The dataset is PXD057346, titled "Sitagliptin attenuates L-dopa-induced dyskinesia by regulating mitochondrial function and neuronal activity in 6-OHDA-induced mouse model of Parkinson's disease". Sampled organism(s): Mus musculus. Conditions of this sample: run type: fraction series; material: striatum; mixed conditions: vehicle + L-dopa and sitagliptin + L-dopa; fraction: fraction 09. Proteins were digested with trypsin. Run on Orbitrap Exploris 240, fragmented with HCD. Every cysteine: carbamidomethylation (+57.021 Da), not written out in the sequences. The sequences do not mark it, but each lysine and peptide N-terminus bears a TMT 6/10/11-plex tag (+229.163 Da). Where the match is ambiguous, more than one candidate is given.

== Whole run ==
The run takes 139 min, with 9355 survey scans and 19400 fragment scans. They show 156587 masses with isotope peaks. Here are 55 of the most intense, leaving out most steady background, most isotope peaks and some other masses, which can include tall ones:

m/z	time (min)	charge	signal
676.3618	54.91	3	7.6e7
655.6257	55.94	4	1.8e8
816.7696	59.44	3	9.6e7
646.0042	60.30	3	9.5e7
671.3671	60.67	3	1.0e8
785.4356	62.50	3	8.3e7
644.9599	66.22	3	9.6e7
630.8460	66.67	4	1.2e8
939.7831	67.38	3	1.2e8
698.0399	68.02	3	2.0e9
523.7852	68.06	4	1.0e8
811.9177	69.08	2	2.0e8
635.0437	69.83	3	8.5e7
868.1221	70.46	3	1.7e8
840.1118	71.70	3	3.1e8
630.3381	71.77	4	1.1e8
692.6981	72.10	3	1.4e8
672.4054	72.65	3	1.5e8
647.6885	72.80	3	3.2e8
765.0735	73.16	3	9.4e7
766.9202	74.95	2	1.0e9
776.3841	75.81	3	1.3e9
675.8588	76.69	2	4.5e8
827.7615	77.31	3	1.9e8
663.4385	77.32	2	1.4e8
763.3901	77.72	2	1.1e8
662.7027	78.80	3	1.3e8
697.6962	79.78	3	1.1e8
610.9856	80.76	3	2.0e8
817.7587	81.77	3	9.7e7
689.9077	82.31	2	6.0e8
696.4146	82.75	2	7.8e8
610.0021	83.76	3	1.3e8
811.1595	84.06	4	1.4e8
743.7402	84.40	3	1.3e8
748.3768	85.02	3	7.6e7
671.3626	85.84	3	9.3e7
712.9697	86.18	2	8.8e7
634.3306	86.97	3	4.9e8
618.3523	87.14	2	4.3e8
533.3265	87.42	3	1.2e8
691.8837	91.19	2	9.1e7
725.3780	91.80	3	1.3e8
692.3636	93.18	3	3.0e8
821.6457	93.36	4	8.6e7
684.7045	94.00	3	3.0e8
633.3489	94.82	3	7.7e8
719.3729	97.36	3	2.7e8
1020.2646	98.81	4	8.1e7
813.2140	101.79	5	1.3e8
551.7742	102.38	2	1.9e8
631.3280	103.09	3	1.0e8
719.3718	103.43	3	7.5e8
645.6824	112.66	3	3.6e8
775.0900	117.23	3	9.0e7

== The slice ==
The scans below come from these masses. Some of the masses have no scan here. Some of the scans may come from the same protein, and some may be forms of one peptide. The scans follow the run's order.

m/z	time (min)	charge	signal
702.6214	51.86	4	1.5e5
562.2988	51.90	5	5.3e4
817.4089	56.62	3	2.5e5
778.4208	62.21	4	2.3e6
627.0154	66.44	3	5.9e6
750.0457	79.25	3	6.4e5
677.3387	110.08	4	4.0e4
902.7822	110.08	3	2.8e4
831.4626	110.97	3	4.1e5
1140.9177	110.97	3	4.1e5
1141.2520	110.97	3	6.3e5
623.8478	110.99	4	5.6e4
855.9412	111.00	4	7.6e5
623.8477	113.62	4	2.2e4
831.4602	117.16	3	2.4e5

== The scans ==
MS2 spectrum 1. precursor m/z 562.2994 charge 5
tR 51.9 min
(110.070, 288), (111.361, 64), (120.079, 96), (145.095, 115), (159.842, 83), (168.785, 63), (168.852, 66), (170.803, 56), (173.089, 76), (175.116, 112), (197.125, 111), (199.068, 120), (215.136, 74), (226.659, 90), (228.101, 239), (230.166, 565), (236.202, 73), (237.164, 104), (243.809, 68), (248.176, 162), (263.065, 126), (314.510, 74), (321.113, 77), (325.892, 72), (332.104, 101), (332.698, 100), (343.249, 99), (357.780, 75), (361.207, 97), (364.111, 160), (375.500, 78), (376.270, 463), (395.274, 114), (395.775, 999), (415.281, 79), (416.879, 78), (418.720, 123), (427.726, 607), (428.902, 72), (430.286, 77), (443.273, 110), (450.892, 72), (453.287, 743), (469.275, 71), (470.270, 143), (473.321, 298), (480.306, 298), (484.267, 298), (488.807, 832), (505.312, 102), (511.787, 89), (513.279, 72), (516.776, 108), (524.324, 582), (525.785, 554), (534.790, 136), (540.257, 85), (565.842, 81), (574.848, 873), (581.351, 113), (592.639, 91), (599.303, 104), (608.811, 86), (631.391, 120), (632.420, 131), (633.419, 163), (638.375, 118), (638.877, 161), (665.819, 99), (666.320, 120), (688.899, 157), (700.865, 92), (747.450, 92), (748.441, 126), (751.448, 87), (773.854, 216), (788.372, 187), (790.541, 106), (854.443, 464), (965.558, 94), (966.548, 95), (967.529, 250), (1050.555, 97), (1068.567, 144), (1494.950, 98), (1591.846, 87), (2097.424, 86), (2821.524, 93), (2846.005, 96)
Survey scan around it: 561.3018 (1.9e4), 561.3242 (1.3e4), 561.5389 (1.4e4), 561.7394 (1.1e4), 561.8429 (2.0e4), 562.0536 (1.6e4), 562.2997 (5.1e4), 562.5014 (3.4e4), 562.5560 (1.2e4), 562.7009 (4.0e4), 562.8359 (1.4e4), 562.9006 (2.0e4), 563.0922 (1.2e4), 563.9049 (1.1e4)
Rank 1: LHTTGDLTM(ox)DTDLTAAN(deam)GKK, 0.99
From: Heat shock 70 kDa protein 12A (Hspa12a, Q8K0U4)
Explained peaks:
m/z 110.07: imm. H
m/z 145.10: int TA-CO
m/z 173.09: int TA
m/z 197.13: int LT-H2O
m/z 215.14: int LT
m/z 230.17: cleaved tag
m/z 263.07: int M(ox)D
m/z 332.10: int DTD
m/z 332.70: b4-H2O++
m/z 343.25: b1+
m/z 361.21: b5-H2O++
m/z 364.11: int TM(ox)D
m/z 376.27: y1+
m/z 395.78: y3++
m/z 415.28: int GK
m/z 418.72: b6-H2O++
m/z 427.73: b6++
m/z 453.29: y4++
m/z 480.31: b2+
m/z 484.27: b7++
m/z 488.81: y5++
m/z 524.32: y6++
m/z 525.79: b8-H2O++
m/z 534.79: b8++
m/z 565.84: y7-H2O++
m/z 574.85: y7++
m/z 581.35: b3+
m/z 599.30: b9-H2O++
m/z 631.39: y8++
m/z 665.82: b10++
m/z 666.32: b10++ isotope
m/z 688.90: y9++
m/z 773.85: b12++
m/z 790.54: y3+
m/z 854.44: b6+
m/z 967.53: b7+
m/z 1050.56: b8-H2O+
m/z 1068.57: b8+

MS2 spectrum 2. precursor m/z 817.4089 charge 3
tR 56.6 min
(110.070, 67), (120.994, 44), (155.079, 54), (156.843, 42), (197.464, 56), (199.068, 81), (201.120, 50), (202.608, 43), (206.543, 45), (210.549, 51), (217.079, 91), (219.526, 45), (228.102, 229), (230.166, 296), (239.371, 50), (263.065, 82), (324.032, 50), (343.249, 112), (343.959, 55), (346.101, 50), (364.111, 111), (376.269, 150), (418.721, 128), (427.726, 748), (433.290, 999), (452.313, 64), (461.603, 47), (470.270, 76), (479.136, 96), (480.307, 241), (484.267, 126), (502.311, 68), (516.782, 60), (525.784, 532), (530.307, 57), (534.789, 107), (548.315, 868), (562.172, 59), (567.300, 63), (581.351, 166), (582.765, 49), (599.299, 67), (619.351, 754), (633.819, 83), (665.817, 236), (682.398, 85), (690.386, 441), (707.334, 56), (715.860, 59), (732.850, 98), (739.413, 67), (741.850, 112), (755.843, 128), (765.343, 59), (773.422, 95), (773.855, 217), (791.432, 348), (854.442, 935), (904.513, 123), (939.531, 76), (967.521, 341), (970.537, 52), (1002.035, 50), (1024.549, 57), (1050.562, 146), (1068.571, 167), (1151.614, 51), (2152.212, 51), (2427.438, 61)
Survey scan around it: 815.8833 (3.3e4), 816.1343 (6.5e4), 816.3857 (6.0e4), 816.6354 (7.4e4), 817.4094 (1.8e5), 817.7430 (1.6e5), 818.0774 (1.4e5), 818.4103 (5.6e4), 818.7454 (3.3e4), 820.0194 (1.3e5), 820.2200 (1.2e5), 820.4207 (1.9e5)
Against scan 1, the neutral mass is about 357.26 Da lighter. The peaks in common include scan 1's b6++, b7+, b7++, b8+, b8++, b10++, b12++ and y1+. Shifted by that mass: that scan's y3+ to 433.29 (y2+ here).
Rank 1: LHTTGDLTM(ox)DTDLTAAN(deam)GK, 0.99
From: Heat shock 70 kDa protein 12A (Hspa12a, Q8K0U4)
Explained peaks:
m/z 110.07: imm. H
m/z 199.07: int DT-H2O
m/z 217.08: int DT
m/z 230.17: cleaved tag
m/z 263.07: int M(ox)D
m/z 343.25: b1+
m/z 346.10: int TM(ox)D-H2O
m/z 364.11: int TM(ox)D
m/z 376.27: y1+
m/z 418.72: b6-H2O++
m/z 427.73: b6++
m/z 433.29: y2+
m/z 452.31: a2+
m/z 479.14: int M(ox)DTD
m/z 480.31: b2+
m/z 484.27: b7++
m/z 525.78: b8-H2O++
m/z 530.31: y3-H2O+
m/z 534.79: b8++
m/z 548.32: y3+
m/z 581.35: b3+
m/z 599.30: b9-H2O++
m/z 619.35: y4+
m/z 665.82: b10++
m/z 682.40: b4+
m/z 690.39: y5+
m/z 707.33: b11-H2O++
m/z 739.41: b5+
m/z 773.42: y6-H2O+
m/z 773.86: b12++
m/z 791.43: y6+
m/z 854.44: b6+
m/z 904.51: y7+
m/z 939.53: a7+
m/z 967.52: b7+
m/z 1050.56: b8-H2O+
m/z 1068.57: b8+
m/z 1151.61: b9-CH4SO+

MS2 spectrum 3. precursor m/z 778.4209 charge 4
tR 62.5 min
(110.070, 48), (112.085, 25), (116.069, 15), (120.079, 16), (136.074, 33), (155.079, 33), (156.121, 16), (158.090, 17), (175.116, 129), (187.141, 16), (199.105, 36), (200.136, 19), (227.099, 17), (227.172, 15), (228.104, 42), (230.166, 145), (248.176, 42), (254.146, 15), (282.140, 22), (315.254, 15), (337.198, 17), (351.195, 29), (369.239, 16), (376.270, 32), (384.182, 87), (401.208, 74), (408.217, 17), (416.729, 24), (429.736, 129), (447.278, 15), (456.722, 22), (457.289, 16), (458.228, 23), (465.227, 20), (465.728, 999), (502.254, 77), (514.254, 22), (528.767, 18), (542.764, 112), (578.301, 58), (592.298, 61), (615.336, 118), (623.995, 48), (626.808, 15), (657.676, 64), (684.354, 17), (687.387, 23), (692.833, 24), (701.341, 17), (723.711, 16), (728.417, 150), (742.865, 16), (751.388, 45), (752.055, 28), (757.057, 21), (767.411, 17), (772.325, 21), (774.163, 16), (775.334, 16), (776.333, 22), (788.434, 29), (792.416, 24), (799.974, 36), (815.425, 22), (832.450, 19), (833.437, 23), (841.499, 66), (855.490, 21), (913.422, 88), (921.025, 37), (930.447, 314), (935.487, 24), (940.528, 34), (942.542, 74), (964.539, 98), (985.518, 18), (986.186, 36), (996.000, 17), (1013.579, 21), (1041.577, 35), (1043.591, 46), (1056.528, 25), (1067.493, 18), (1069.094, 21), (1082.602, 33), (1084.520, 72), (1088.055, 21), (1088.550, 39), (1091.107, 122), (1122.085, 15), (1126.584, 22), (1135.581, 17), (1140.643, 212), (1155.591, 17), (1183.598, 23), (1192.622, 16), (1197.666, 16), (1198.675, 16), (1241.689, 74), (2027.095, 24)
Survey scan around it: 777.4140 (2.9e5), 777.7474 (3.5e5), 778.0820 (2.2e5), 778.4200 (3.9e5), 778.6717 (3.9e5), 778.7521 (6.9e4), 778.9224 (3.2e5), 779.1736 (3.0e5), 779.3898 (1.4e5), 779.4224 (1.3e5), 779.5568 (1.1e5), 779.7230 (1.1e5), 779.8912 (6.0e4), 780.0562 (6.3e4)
Rank 1: RWEGGDPGVSNQKTPTTILLTPER, 0.99
From: Heat shock 70 kDa protein 12A (Hspa12a, Q8K0U4)
Explained peaks:
m/z 112.09: imm. R-NH3
m/z 155.08: int PG
m/z 158.09: y1-NH3+
m/z 175.12: y1+
m/z 199.11: int TP
m/z 227.10: int PE
m/z 227.17: int IL
m/z 230.17: cleaved tag
m/z 254.15: int PGV
m/z 351.20: b3++
m/z 384.18: y3-NH3+
m/z 401.21: y3+
m/z 408.22: b5++
m/z 456.72: b6-H2O++
m/z 465.73: b6++
m/z 502.25: y4+
m/z 514.25: b7++
m/z 542.76: b8++
m/z 592.30: b9++
m/z 615.34: y5+
m/z 624.00: b13+++
m/z 626.81: b10-H2O++
m/z 657.68: b14+++
m/z 684.35: b3-NH3+
m/z 687.39: int SNQK
m/z 692.83: b11++
m/z 723.71: b16+++
m/z 728.42: y6+
m/z 774.16: prec-NH3++++
m/z 799.97: y12++
m/z 815.43: b5+
m/z 841.50: y7+
m/z 855.49: y13-NH3++
m/z 913.42: b6-NH3+
m/z 921.03: y14++
m/z 930.45: b6+
m/z 935.49: b13++
m/z 942.54: y8+
m/z 964.54: y15++
m/z 1043.59: y9+
m/z 1056.53: a8+
m/z 1067.49: b8-NH3+
m/z 1082.60: y18-NH3++
m/z 1084.52: b8+
m/z 1091.11: y18++
m/z 1126.58: b17-H2O++
m/z 1135.58: b17++
m/z 1140.64: y10+
m/z 1241.69: y11+

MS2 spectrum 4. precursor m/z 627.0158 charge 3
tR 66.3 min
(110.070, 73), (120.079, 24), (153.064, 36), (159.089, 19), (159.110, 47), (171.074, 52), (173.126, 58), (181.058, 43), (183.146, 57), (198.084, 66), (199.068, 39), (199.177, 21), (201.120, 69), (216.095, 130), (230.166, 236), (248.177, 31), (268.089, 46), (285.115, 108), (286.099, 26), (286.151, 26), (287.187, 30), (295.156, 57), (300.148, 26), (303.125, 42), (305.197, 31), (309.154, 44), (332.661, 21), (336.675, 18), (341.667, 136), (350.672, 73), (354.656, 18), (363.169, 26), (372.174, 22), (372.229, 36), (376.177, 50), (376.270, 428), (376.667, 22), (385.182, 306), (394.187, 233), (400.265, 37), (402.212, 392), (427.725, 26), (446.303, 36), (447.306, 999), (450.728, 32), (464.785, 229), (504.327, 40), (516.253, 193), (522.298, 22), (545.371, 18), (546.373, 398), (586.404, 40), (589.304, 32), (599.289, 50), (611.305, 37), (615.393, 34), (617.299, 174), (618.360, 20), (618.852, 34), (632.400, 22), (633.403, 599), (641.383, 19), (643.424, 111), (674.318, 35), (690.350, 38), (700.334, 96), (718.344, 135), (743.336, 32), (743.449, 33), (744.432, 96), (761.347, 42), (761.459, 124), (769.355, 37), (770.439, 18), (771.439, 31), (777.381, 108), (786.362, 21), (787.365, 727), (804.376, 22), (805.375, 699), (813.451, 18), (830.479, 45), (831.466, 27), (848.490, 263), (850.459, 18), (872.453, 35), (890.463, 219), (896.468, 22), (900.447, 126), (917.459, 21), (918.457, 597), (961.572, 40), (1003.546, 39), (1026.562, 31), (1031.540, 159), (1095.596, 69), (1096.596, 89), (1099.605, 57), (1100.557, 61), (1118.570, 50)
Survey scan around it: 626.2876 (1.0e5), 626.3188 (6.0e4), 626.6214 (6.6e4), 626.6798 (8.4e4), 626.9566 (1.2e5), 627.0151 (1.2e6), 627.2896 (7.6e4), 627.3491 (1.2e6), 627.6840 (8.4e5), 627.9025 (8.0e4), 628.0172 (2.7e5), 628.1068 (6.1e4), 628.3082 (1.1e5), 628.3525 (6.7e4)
Rank 1: GN(deam)NTTSLLSQSVAK, 0.95
From: Cytochrome b-c1 complex subunit 2, mitochondrial (Uqcrc2, Q9DB77)
Explained peaks:
m/z 173.13: int SL-CO
m/z 198.08: int NT-H2O
m/z 201.12: int SL
m/z 216.10: int NT
m/z 230.17: cleaved tag
m/z 285.12: int SQS-H2O
m/z 287.19: b1+
m/z 303.13: int SQS
m/z 372.23: y5-H2O++
m/z 376.27: y1+
m/z 385.18: b2-NH3+
m/z 402.21: b2+
m/z 447.31: y2+
m/z 516.25: b3+
m/z 546.37: y3+
m/z 589.30: a4+
m/z 599.29: b4-H2O+
m/z 615.39: y4-H2O+
m/z 617.30: b4+
m/z 633.40: y4+
m/z 690.35: a5+
m/z 700.33: b5-H2O+
m/z 718.34: b5+
m/z 743.45: y5-H2O+
m/z 744.43: y5-NH3+
m/z 761.46: y5+
m/z 777.38: a6+
m/z 787.37: b6-H2O+
m/z 805.38: b6+
m/z 830.48: y6-H2O+
m/z 831.47: y6-NH3+
m/z 848.49: y6+
m/z 890.46: a7+
m/z 900.45: b7-H2O+
m/z 918.46: b7+
m/z 961.57: y7+
m/z 1003.55: a8+
m/z 1031.54: b8+
m/z 1100.56: b9-H2O+
m/z 1118.57: b9+

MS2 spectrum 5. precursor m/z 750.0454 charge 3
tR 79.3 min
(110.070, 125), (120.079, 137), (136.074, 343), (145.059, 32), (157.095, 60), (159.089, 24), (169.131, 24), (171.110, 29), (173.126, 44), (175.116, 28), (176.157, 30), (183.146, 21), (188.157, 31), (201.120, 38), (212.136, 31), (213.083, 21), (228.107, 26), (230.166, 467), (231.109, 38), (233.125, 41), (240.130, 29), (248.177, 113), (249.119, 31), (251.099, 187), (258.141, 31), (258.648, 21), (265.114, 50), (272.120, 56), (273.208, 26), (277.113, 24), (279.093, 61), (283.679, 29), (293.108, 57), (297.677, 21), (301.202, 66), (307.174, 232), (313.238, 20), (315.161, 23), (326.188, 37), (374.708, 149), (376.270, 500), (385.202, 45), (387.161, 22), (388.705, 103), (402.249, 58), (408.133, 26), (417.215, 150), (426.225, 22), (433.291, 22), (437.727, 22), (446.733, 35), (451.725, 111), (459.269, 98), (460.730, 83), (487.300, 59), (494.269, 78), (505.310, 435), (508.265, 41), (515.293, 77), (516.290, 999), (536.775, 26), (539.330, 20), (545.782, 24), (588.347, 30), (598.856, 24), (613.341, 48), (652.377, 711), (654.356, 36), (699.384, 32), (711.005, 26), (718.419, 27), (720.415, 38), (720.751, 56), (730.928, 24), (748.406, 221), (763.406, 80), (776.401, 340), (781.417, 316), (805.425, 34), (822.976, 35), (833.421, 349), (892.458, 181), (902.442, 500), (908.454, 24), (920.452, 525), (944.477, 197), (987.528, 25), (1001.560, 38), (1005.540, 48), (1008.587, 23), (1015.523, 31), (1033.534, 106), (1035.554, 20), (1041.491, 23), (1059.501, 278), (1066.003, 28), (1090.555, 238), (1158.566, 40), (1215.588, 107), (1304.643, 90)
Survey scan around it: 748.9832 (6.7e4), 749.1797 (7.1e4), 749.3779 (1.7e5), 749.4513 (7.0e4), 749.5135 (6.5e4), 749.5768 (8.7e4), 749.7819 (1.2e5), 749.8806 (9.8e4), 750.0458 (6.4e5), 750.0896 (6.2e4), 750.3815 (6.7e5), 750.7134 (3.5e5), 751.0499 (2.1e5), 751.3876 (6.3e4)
Rank 1: ATGGPYGSLGVDYEFEK, 0.99
From: Heat shock 70 kDa protein 12A (Hspa12a, Q8K0U4)
Explained peaks:
m/z 120.08: imm. F
m/z 136.07: imm. Y
m/z 145.06: int GS
m/z 157.10: int GV
m/z 171.11: int LG
m/z 173.13: int SL-CO
m/z 201.12: int SL
m/z 230.17: cleaved tag
m/z 240.13: int GSL-H2O
m/z 249.12: int EF-CO
m/z 251.10: int DY-CO
m/z 258.14: int GSL
m/z 265.11: int YE-CO
m/z 272.12: int GVD
m/z 273.21: a1+
m/z 277.11: int EF
m/z 279.09: int DY
m/z 293.11: int YE
m/z 301.20: b1+
m/z 315.16: int GSLG
m/z 376.27: y1+
m/z 385.20: int LGVD
m/z 402.25: b2+
m/z 408.13: int DYE
m/z 459.27: b3+
m/z 487.30: y2-H2O+
m/z 505.31: y2+
m/z 516.29: b4+
m/z 613.34: b5+
m/z 652.38: y3+
m/z 748.41: a6+
m/z 763.41: y4-H2O+
m/z 776.40: b6+
m/z 781.42: y4+
m/z 805.43: a7+
m/z 833.42: b7+
m/z 892.46: a8+
m/z 902.44: b8-H2O+
m/z 920.45: b8+
m/z 944.48: y5+
m/z 1005.54: a9+
m/z 1015.52: b9-H2O+
m/z 1033.53: b9+
m/z 1041.49: y6-H2O+
m/z 1059.50: y6+
m/z 1090.56: b10+
m/z 1158.57: y7+
m/z 1215.59: y8+
m/z 1304.64: b12+

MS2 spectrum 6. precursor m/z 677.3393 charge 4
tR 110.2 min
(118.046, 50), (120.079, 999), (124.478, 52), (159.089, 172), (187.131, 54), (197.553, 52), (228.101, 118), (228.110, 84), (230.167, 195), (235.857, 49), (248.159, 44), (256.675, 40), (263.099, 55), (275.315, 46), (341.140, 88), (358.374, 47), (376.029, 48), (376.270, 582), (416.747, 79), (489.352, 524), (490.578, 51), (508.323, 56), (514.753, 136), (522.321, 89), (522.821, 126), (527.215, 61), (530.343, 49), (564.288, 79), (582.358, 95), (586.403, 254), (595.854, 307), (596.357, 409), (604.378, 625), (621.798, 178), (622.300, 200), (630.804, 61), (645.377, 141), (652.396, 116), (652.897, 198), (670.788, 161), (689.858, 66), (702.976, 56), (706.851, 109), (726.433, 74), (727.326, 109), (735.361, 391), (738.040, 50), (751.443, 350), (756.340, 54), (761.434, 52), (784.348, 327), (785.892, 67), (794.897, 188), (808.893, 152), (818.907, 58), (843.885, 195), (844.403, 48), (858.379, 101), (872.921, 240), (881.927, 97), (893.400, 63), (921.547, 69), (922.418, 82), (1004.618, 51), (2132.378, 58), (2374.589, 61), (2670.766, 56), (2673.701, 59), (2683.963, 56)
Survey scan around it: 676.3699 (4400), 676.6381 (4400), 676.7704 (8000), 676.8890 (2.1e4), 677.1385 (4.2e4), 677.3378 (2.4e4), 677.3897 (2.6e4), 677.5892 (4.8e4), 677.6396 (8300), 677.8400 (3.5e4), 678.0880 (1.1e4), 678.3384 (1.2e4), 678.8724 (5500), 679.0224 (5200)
Rank 1: ATSRPGCS(ph)VDLGGFAGLFDLK, 0.95
From: Trifunctional purine biosynthetic protein adenosine-3 (Gart, Q64737)
Explained peaks:
m/z 120.08: imm. F
m/z 230.17: cleaved tag
m/z 263.10: int FD
m/z 376.27: y1+
m/z 489.35: y2+
m/z 514.75: b8-H3PO4++
m/z 564.29: b9-H3PO4++
m/z 604.38: y3+
m/z 621.80: b10-H3PO4++
m/z 622.30: b10-H3PO4++ isotope
m/z 645.38: b4+
m/z 670.79: b10++
m/z 706.85: b12-H3PO4++
m/z 727.33: b11++
m/z 735.36: b13-H3PO4++
m/z 751.44: y4+
m/z 784.35: b13++
m/z 808.89: b14-H3PO4++
m/z 872.92: b16-H3PO4++
m/z 893.40: b15++
m/z 921.55: y6+

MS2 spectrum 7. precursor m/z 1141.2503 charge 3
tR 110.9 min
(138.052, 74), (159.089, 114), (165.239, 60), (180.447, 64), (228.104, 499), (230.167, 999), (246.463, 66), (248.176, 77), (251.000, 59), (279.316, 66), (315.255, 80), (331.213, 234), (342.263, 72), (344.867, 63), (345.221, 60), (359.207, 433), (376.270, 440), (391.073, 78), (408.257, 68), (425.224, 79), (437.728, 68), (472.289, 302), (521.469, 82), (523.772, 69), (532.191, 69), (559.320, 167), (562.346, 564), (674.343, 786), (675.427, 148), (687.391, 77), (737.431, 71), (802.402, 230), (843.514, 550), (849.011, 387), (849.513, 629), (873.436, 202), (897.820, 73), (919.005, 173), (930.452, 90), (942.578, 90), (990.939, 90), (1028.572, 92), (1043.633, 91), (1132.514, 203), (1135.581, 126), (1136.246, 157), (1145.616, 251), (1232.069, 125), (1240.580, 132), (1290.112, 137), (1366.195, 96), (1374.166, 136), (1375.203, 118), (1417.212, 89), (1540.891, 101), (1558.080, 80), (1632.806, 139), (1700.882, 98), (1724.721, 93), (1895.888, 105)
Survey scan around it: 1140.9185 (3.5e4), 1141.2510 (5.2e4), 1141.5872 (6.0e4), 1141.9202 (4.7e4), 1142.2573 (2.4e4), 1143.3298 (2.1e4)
Rank 1: ELSDQAGSDFEN(deam)SDVRWVITVPAIWK, 0.90
From: Heat shock 70 kDa protein 12A (Hspa12a, Q8K0U4)
Explained peaks:
m/z 159.09: imm. W
m/z 230.17: cleaved tag
m/z 331.21: a1+
m/z 359.21: b1+
m/z 376.27: y1+
m/z 472.29: b2+
m/z 559.32: b3+
m/z 562.35: y2+
m/z 674.34: b4+
m/z 675.43: y3+
m/z 802.40: b5+
m/z 843.51: y5+
m/z 849.01: y12++
m/z 849.51: y12++ isotope
m/z 873.44: b6+
m/z 930.45: b7+
m/z 942.58: y6+
m/z 990.94: b16++
m/z 1043.63: y7+
m/z 1132.51: b9+
m/z 1135.58: prec-NH3+++
m/z 1145.62: y17++
m/z 1232.07: b20-NH3++
m/z 1240.58: b20++
m/z 1290.11: b21++
m/z 1366.20: y22-NH3++
m/z 1374.17: b23++

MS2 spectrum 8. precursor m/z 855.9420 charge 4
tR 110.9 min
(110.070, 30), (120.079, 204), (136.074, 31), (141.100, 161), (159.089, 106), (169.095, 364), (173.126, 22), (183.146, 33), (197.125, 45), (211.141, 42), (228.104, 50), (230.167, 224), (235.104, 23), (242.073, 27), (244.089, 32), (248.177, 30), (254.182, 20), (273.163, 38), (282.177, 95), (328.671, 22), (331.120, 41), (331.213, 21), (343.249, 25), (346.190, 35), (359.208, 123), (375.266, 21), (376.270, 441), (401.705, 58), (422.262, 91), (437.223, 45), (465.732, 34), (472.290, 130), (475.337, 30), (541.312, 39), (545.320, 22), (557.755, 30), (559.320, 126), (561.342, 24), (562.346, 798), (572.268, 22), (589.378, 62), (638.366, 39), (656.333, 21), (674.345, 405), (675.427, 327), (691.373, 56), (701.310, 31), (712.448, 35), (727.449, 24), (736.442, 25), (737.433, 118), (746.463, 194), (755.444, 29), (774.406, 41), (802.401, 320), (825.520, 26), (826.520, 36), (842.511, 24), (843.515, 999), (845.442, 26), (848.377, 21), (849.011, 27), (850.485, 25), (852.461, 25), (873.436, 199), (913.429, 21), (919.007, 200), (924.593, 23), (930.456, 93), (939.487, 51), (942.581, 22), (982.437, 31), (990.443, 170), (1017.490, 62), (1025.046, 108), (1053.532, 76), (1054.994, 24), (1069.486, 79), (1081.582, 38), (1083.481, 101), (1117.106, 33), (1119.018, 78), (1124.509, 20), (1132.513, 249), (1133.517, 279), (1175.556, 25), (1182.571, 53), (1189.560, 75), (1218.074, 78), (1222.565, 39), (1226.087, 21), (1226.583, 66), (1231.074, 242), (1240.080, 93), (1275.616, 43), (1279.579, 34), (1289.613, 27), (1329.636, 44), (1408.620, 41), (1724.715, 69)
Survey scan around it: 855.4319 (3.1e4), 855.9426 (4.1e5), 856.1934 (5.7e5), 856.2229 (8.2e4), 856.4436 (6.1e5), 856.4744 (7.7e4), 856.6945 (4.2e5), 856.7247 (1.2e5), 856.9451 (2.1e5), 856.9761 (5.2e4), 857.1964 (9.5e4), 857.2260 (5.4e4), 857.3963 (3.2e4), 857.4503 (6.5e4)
Relative to scan 7, this peptide measures about 0.99 Da lighter. Recurring here: scan 7's b7+, b9+, y1+, y2+, y3+, y5+, y6+ and y12++. Moved by the same mass, divided by the ion's charge: scan 7's b16++ to 990.44, b20++ to 1240.08, b21++ to 1289.61.
Rank 1: ELSDQAGSDFENSDVRWVITVPAIWK, 0.99
From: Heat shock 70 kDa protein 12A (Hspa12a, Q8K0U4)
Explained peaks:
m/z 120.08: imm. F
m/z 141.10: int PA-CO
m/z 159.09: imm. W
m/z 169.10: int PA
m/z 197.13: int VP
m/z 230.17: cleaved tag
m/z 244.09: int DQ
m/z 273.16: y2-NH3++
m/z 282.18: int PAI
m/z 331.12: int SDQ
m/z 331.21: a1+
m/z 359.21: b1+
m/z 376.27: y1+
m/z 422.26: y5++
m/z 472.29: b2+
m/z 541.31: b3-H2O+
m/z 545.32: y2-NH3+
m/z 559.32: b3+
m/z 562.35: y2+
m/z 656.33: b4-H2O+
m/z 674.35: b4+
m/z 675.43: y3+
m/z 746.46: y4+
m/z 774.41: a5+
m/z 802.40: b5+
m/z 843.52: y5+
m/z 845.44: a6+
m/z 849.01: y12++
m/z 873.44: b6+
m/z 913.43: b7-NH3+
m/z 930.46: b7+
m/z 942.58: y6+
m/z 990.44: b16++
m/z 1017.49: b8+
m/z 1083.48: b17++
m/z 1124.51: b18-NH3++
m/z 1132.51: b9+
m/z 1133.52: b9+ isotope
m/z 1189.56: b19++
m/z 1231.07: b20-H2O++
m/z 1240.08: b20++
m/z 1279.58: b10+
m/z 1289.61: b21++
m/z 1329.64: b22-NH3++
m/z 1408.62: b11+
m/z 1724.72: b14+

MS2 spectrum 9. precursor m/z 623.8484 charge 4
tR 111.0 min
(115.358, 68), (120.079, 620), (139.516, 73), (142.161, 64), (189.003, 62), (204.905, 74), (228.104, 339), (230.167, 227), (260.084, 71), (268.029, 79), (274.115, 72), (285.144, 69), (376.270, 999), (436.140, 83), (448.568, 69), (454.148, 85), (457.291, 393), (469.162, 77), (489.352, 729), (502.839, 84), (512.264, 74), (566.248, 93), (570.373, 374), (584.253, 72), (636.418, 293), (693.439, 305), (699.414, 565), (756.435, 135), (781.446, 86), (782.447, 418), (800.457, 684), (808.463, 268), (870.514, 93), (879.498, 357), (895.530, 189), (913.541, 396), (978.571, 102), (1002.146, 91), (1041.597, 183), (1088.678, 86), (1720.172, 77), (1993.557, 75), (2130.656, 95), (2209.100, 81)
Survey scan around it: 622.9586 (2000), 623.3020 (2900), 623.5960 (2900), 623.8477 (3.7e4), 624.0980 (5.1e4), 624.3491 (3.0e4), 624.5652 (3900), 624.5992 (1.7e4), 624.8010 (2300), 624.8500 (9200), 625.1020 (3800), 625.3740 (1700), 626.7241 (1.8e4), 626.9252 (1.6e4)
Rank 1: NLIETIQTN(deam)GSLVAN(deam)GFLK, 0.85
From: Trifunctional purine biosynthetic protein adenosine-3 (Gart, Q64737)
Explained peaks:
m/z 120.08: imm. F
m/z 230.17: cleaved tag
m/z 260.08: int N(deam)GS
m/z 376.27: y1+
m/z 457.29: b2+
m/z 489.35: y2+
m/z 570.37: b3+
m/z 636.42: y3+
m/z 693.44: y4+
m/z 699.41: b4+
m/z 782.45: b5-H2O+
m/z 800.46: b5+
m/z 808.46: y5+
m/z 879.50: y6+
m/z 895.53: b6-H2O+
m/z 913.54: b6+
m/z 978.57: y7+
m/z 1041.60: b7+

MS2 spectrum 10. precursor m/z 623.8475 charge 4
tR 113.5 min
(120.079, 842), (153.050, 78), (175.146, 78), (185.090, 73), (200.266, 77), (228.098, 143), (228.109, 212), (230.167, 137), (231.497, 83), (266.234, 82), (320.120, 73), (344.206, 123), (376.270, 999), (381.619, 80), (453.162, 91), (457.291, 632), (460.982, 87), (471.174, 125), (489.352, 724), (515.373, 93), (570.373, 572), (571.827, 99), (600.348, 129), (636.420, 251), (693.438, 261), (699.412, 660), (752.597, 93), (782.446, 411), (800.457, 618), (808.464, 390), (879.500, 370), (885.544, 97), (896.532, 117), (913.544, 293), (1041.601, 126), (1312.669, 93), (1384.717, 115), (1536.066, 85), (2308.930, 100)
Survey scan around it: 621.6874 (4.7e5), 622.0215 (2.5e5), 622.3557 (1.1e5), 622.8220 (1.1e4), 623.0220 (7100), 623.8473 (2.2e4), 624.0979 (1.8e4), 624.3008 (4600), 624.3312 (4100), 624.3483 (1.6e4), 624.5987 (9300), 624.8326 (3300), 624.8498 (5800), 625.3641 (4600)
The same precursor as scan 9, but 2 min later. Recurring here: that scan's b6+, b7+, y1+, y2+, y3+, y4+, y5+ and y6+.
Rank 1: NLIETIQTN(deam)GSLVAN(deam)GFLK, 0.90
From: Trifunctional purine biosynthetic protein adenosine-3 (Gart, Q64737)
Explained peaks:
m/z 120.08: imm. F
m/z 230.17: cleaved tag
m/z 320.12: int N(deam)GF
m/z 344.21: b1+
m/z 376.27: y1+
m/z 457.29: b2+
m/z 489.35: y2+
m/z 570.37: b3+
m/z 636.42: y3+
m/z 693.44: y4+
m/z 699.41: b4+
m/z 782.45: b5-H2O+
m/z 800.46: b5+
m/z 808.46: y5+
m/z 879.50: y6+
m/z 885.54: a6+
m/z 913.54: b6+
m/z 1041.60: b7+

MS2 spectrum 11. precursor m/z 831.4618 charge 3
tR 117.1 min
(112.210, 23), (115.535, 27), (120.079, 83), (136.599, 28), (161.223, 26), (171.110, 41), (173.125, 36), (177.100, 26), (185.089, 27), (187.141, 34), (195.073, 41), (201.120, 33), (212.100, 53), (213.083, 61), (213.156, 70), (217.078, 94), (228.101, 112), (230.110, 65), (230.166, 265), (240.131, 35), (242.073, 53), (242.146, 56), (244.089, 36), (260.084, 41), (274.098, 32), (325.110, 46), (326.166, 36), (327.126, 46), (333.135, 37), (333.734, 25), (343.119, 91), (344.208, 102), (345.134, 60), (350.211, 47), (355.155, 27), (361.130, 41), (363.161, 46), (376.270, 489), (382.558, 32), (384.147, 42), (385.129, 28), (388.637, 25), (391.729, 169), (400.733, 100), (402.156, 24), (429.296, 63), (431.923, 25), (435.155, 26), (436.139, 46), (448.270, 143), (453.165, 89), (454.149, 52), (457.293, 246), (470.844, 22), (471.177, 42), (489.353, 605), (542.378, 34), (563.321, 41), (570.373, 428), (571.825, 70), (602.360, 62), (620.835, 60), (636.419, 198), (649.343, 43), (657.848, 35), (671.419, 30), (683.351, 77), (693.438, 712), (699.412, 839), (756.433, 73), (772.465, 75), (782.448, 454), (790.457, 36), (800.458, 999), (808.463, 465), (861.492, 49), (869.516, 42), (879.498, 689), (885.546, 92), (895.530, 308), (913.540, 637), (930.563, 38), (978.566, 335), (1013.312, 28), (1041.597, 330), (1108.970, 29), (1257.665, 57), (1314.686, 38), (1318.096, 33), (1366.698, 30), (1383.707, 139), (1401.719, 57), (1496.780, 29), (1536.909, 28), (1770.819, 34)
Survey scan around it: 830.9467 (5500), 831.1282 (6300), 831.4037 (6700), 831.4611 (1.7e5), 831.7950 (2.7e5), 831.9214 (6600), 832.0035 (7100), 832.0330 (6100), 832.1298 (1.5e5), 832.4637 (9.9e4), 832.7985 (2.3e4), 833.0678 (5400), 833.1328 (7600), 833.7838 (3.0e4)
Same neutral mass as scan 9, at another charge, but 6 min later. Shared peaks include scan 9's b7+, y1+, y2+, y3+, y4+, y5+, y6+ and y7+.
Rank 1: NLIETIQTN(deam)GSLVAN(deam)GFLK, 0.99
From: Trifunctional purine biosynthetic protein adenosine-3 (Gart, Q64737)
Explained peaks:
m/z 120.08: imm. F
m/z 171.11: int VA
m/z 173.13: int SL-CO
m/z 201.12: int SL
m/z 212.10: int QT-H2O
m/z 213.16: int LV
m/z 217.08: int TN(deam)
m/z 230.11: int QT
m/z 230.17: cleaved tag
m/z 242.07: int N(deam)GS-H2O
m/z 242.15: int IQ
m/z 244.09: int AN(deam)G
m/z 260.08: int N(deam)GS
m/z 274.10: int TN(deam)G
m/z 327.13: int QTN(deam)-H2O
m/z 344.21: b1+
m/z 345.13: int QTN(deam)
m/z 361.13: int TN(deam)GS
m/z 376.27: y1+
m/z 402.16: int QTN(deam)G
m/z 429.30: a2+
m/z 457.29: b2+
m/z 489.35: y2+
m/z 542.38: a3+
m/z 570.37: b3+
m/z 636.42: y3+
m/z 671.42: a4+
m/z 693.44: y4+
m/z 699.41: b4+
m/z 772.47: a5+
m/z 782.45: b5-H2O+
m/z 800.46: b5+
m/z 808.46: y5+
m/z 879.50: y6+
m/z 885.55: a6+
m/z 895.53: b6-H2O+
m/z 913.54: b6+
m/z 978.57: y7+
m/z 1041.60: b7+
m/z 1257.67: b9+
m/z 1314.69: b10+
m/z 1383.71: b11-H2O+
m/z 1401.72: b11+
m/z 1496.78: b12-H2O+

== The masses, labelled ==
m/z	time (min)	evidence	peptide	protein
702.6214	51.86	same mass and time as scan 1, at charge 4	LHTTGDLTM(ox)DTDLTAAN(deam)GKK	Hspa12a
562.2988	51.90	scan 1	LHTTGDLTM(ox)DTDLTAAN(deam)GKK	Hspa12a
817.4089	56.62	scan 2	LHTTGDLTM(ox)DTDLTAAN(deam)GK	Hspa12a
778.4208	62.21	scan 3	RWEGGDPGVSNQKTPTTILLTPER	Hspa12a
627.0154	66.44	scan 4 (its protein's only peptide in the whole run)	GN(deam)NTTSLLSQSVAK	Uqcrc2 (rests on one peptide)
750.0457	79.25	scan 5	ATGGPYGSLGVDYEFEK	Hspa12a
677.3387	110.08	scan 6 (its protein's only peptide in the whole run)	ATSRPGCS(ph)VDLGGFAGLFDLK	Gart (rests on one peptide)
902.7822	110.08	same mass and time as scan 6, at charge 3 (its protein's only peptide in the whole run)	ATSRPGCS(ph)VDLGGFAGLFDLK	Gart (rests on one peptide)
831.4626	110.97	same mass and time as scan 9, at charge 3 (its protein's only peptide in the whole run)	NLIETIQTN(deam)GSLVAN(deam)GFLK	Gart (rests on one peptide)
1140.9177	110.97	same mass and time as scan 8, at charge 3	ELSDQAGSDFENSDVRWVITVPAIWK	Hspa12a
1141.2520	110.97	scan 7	ELSDQAGSDFEN(deam)SDVRWVITVPAIWK	Hspa12a
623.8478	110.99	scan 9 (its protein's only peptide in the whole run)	NLIETIQTN(deam)GSLVAN(deam)GFLK	Gart (rests on one peptide)
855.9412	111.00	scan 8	ELSDQAGSDFENSDVRWVITVPAIWK	Hspa12a
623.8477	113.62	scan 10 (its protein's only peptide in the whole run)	NLIETIQTN(deam)GSLVAN(deam)GFLK	Gart (rests on one peptide)
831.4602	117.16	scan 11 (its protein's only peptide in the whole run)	NLIETIQTN(deam)GSLVAN(deam)GFLK	Gart (rests on one peptide)

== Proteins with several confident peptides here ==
- Scans 1, 2, 3, 5, 7 and 8: 5 peptides of Heat shock 70 kDa protein 12A (Hspa12a, Q8K0U4). These scans cover residues 86-109, 143-162, 183-208 and 341-357 of its 675 residues.
- Scans 6, 9, 10 and 11: 2 peptides of Trifunctional purine biosynthetic protein adenosine-3 (Gart, Q64737). These scans cover residues 460-480 and 780-798 of its 1010 residues.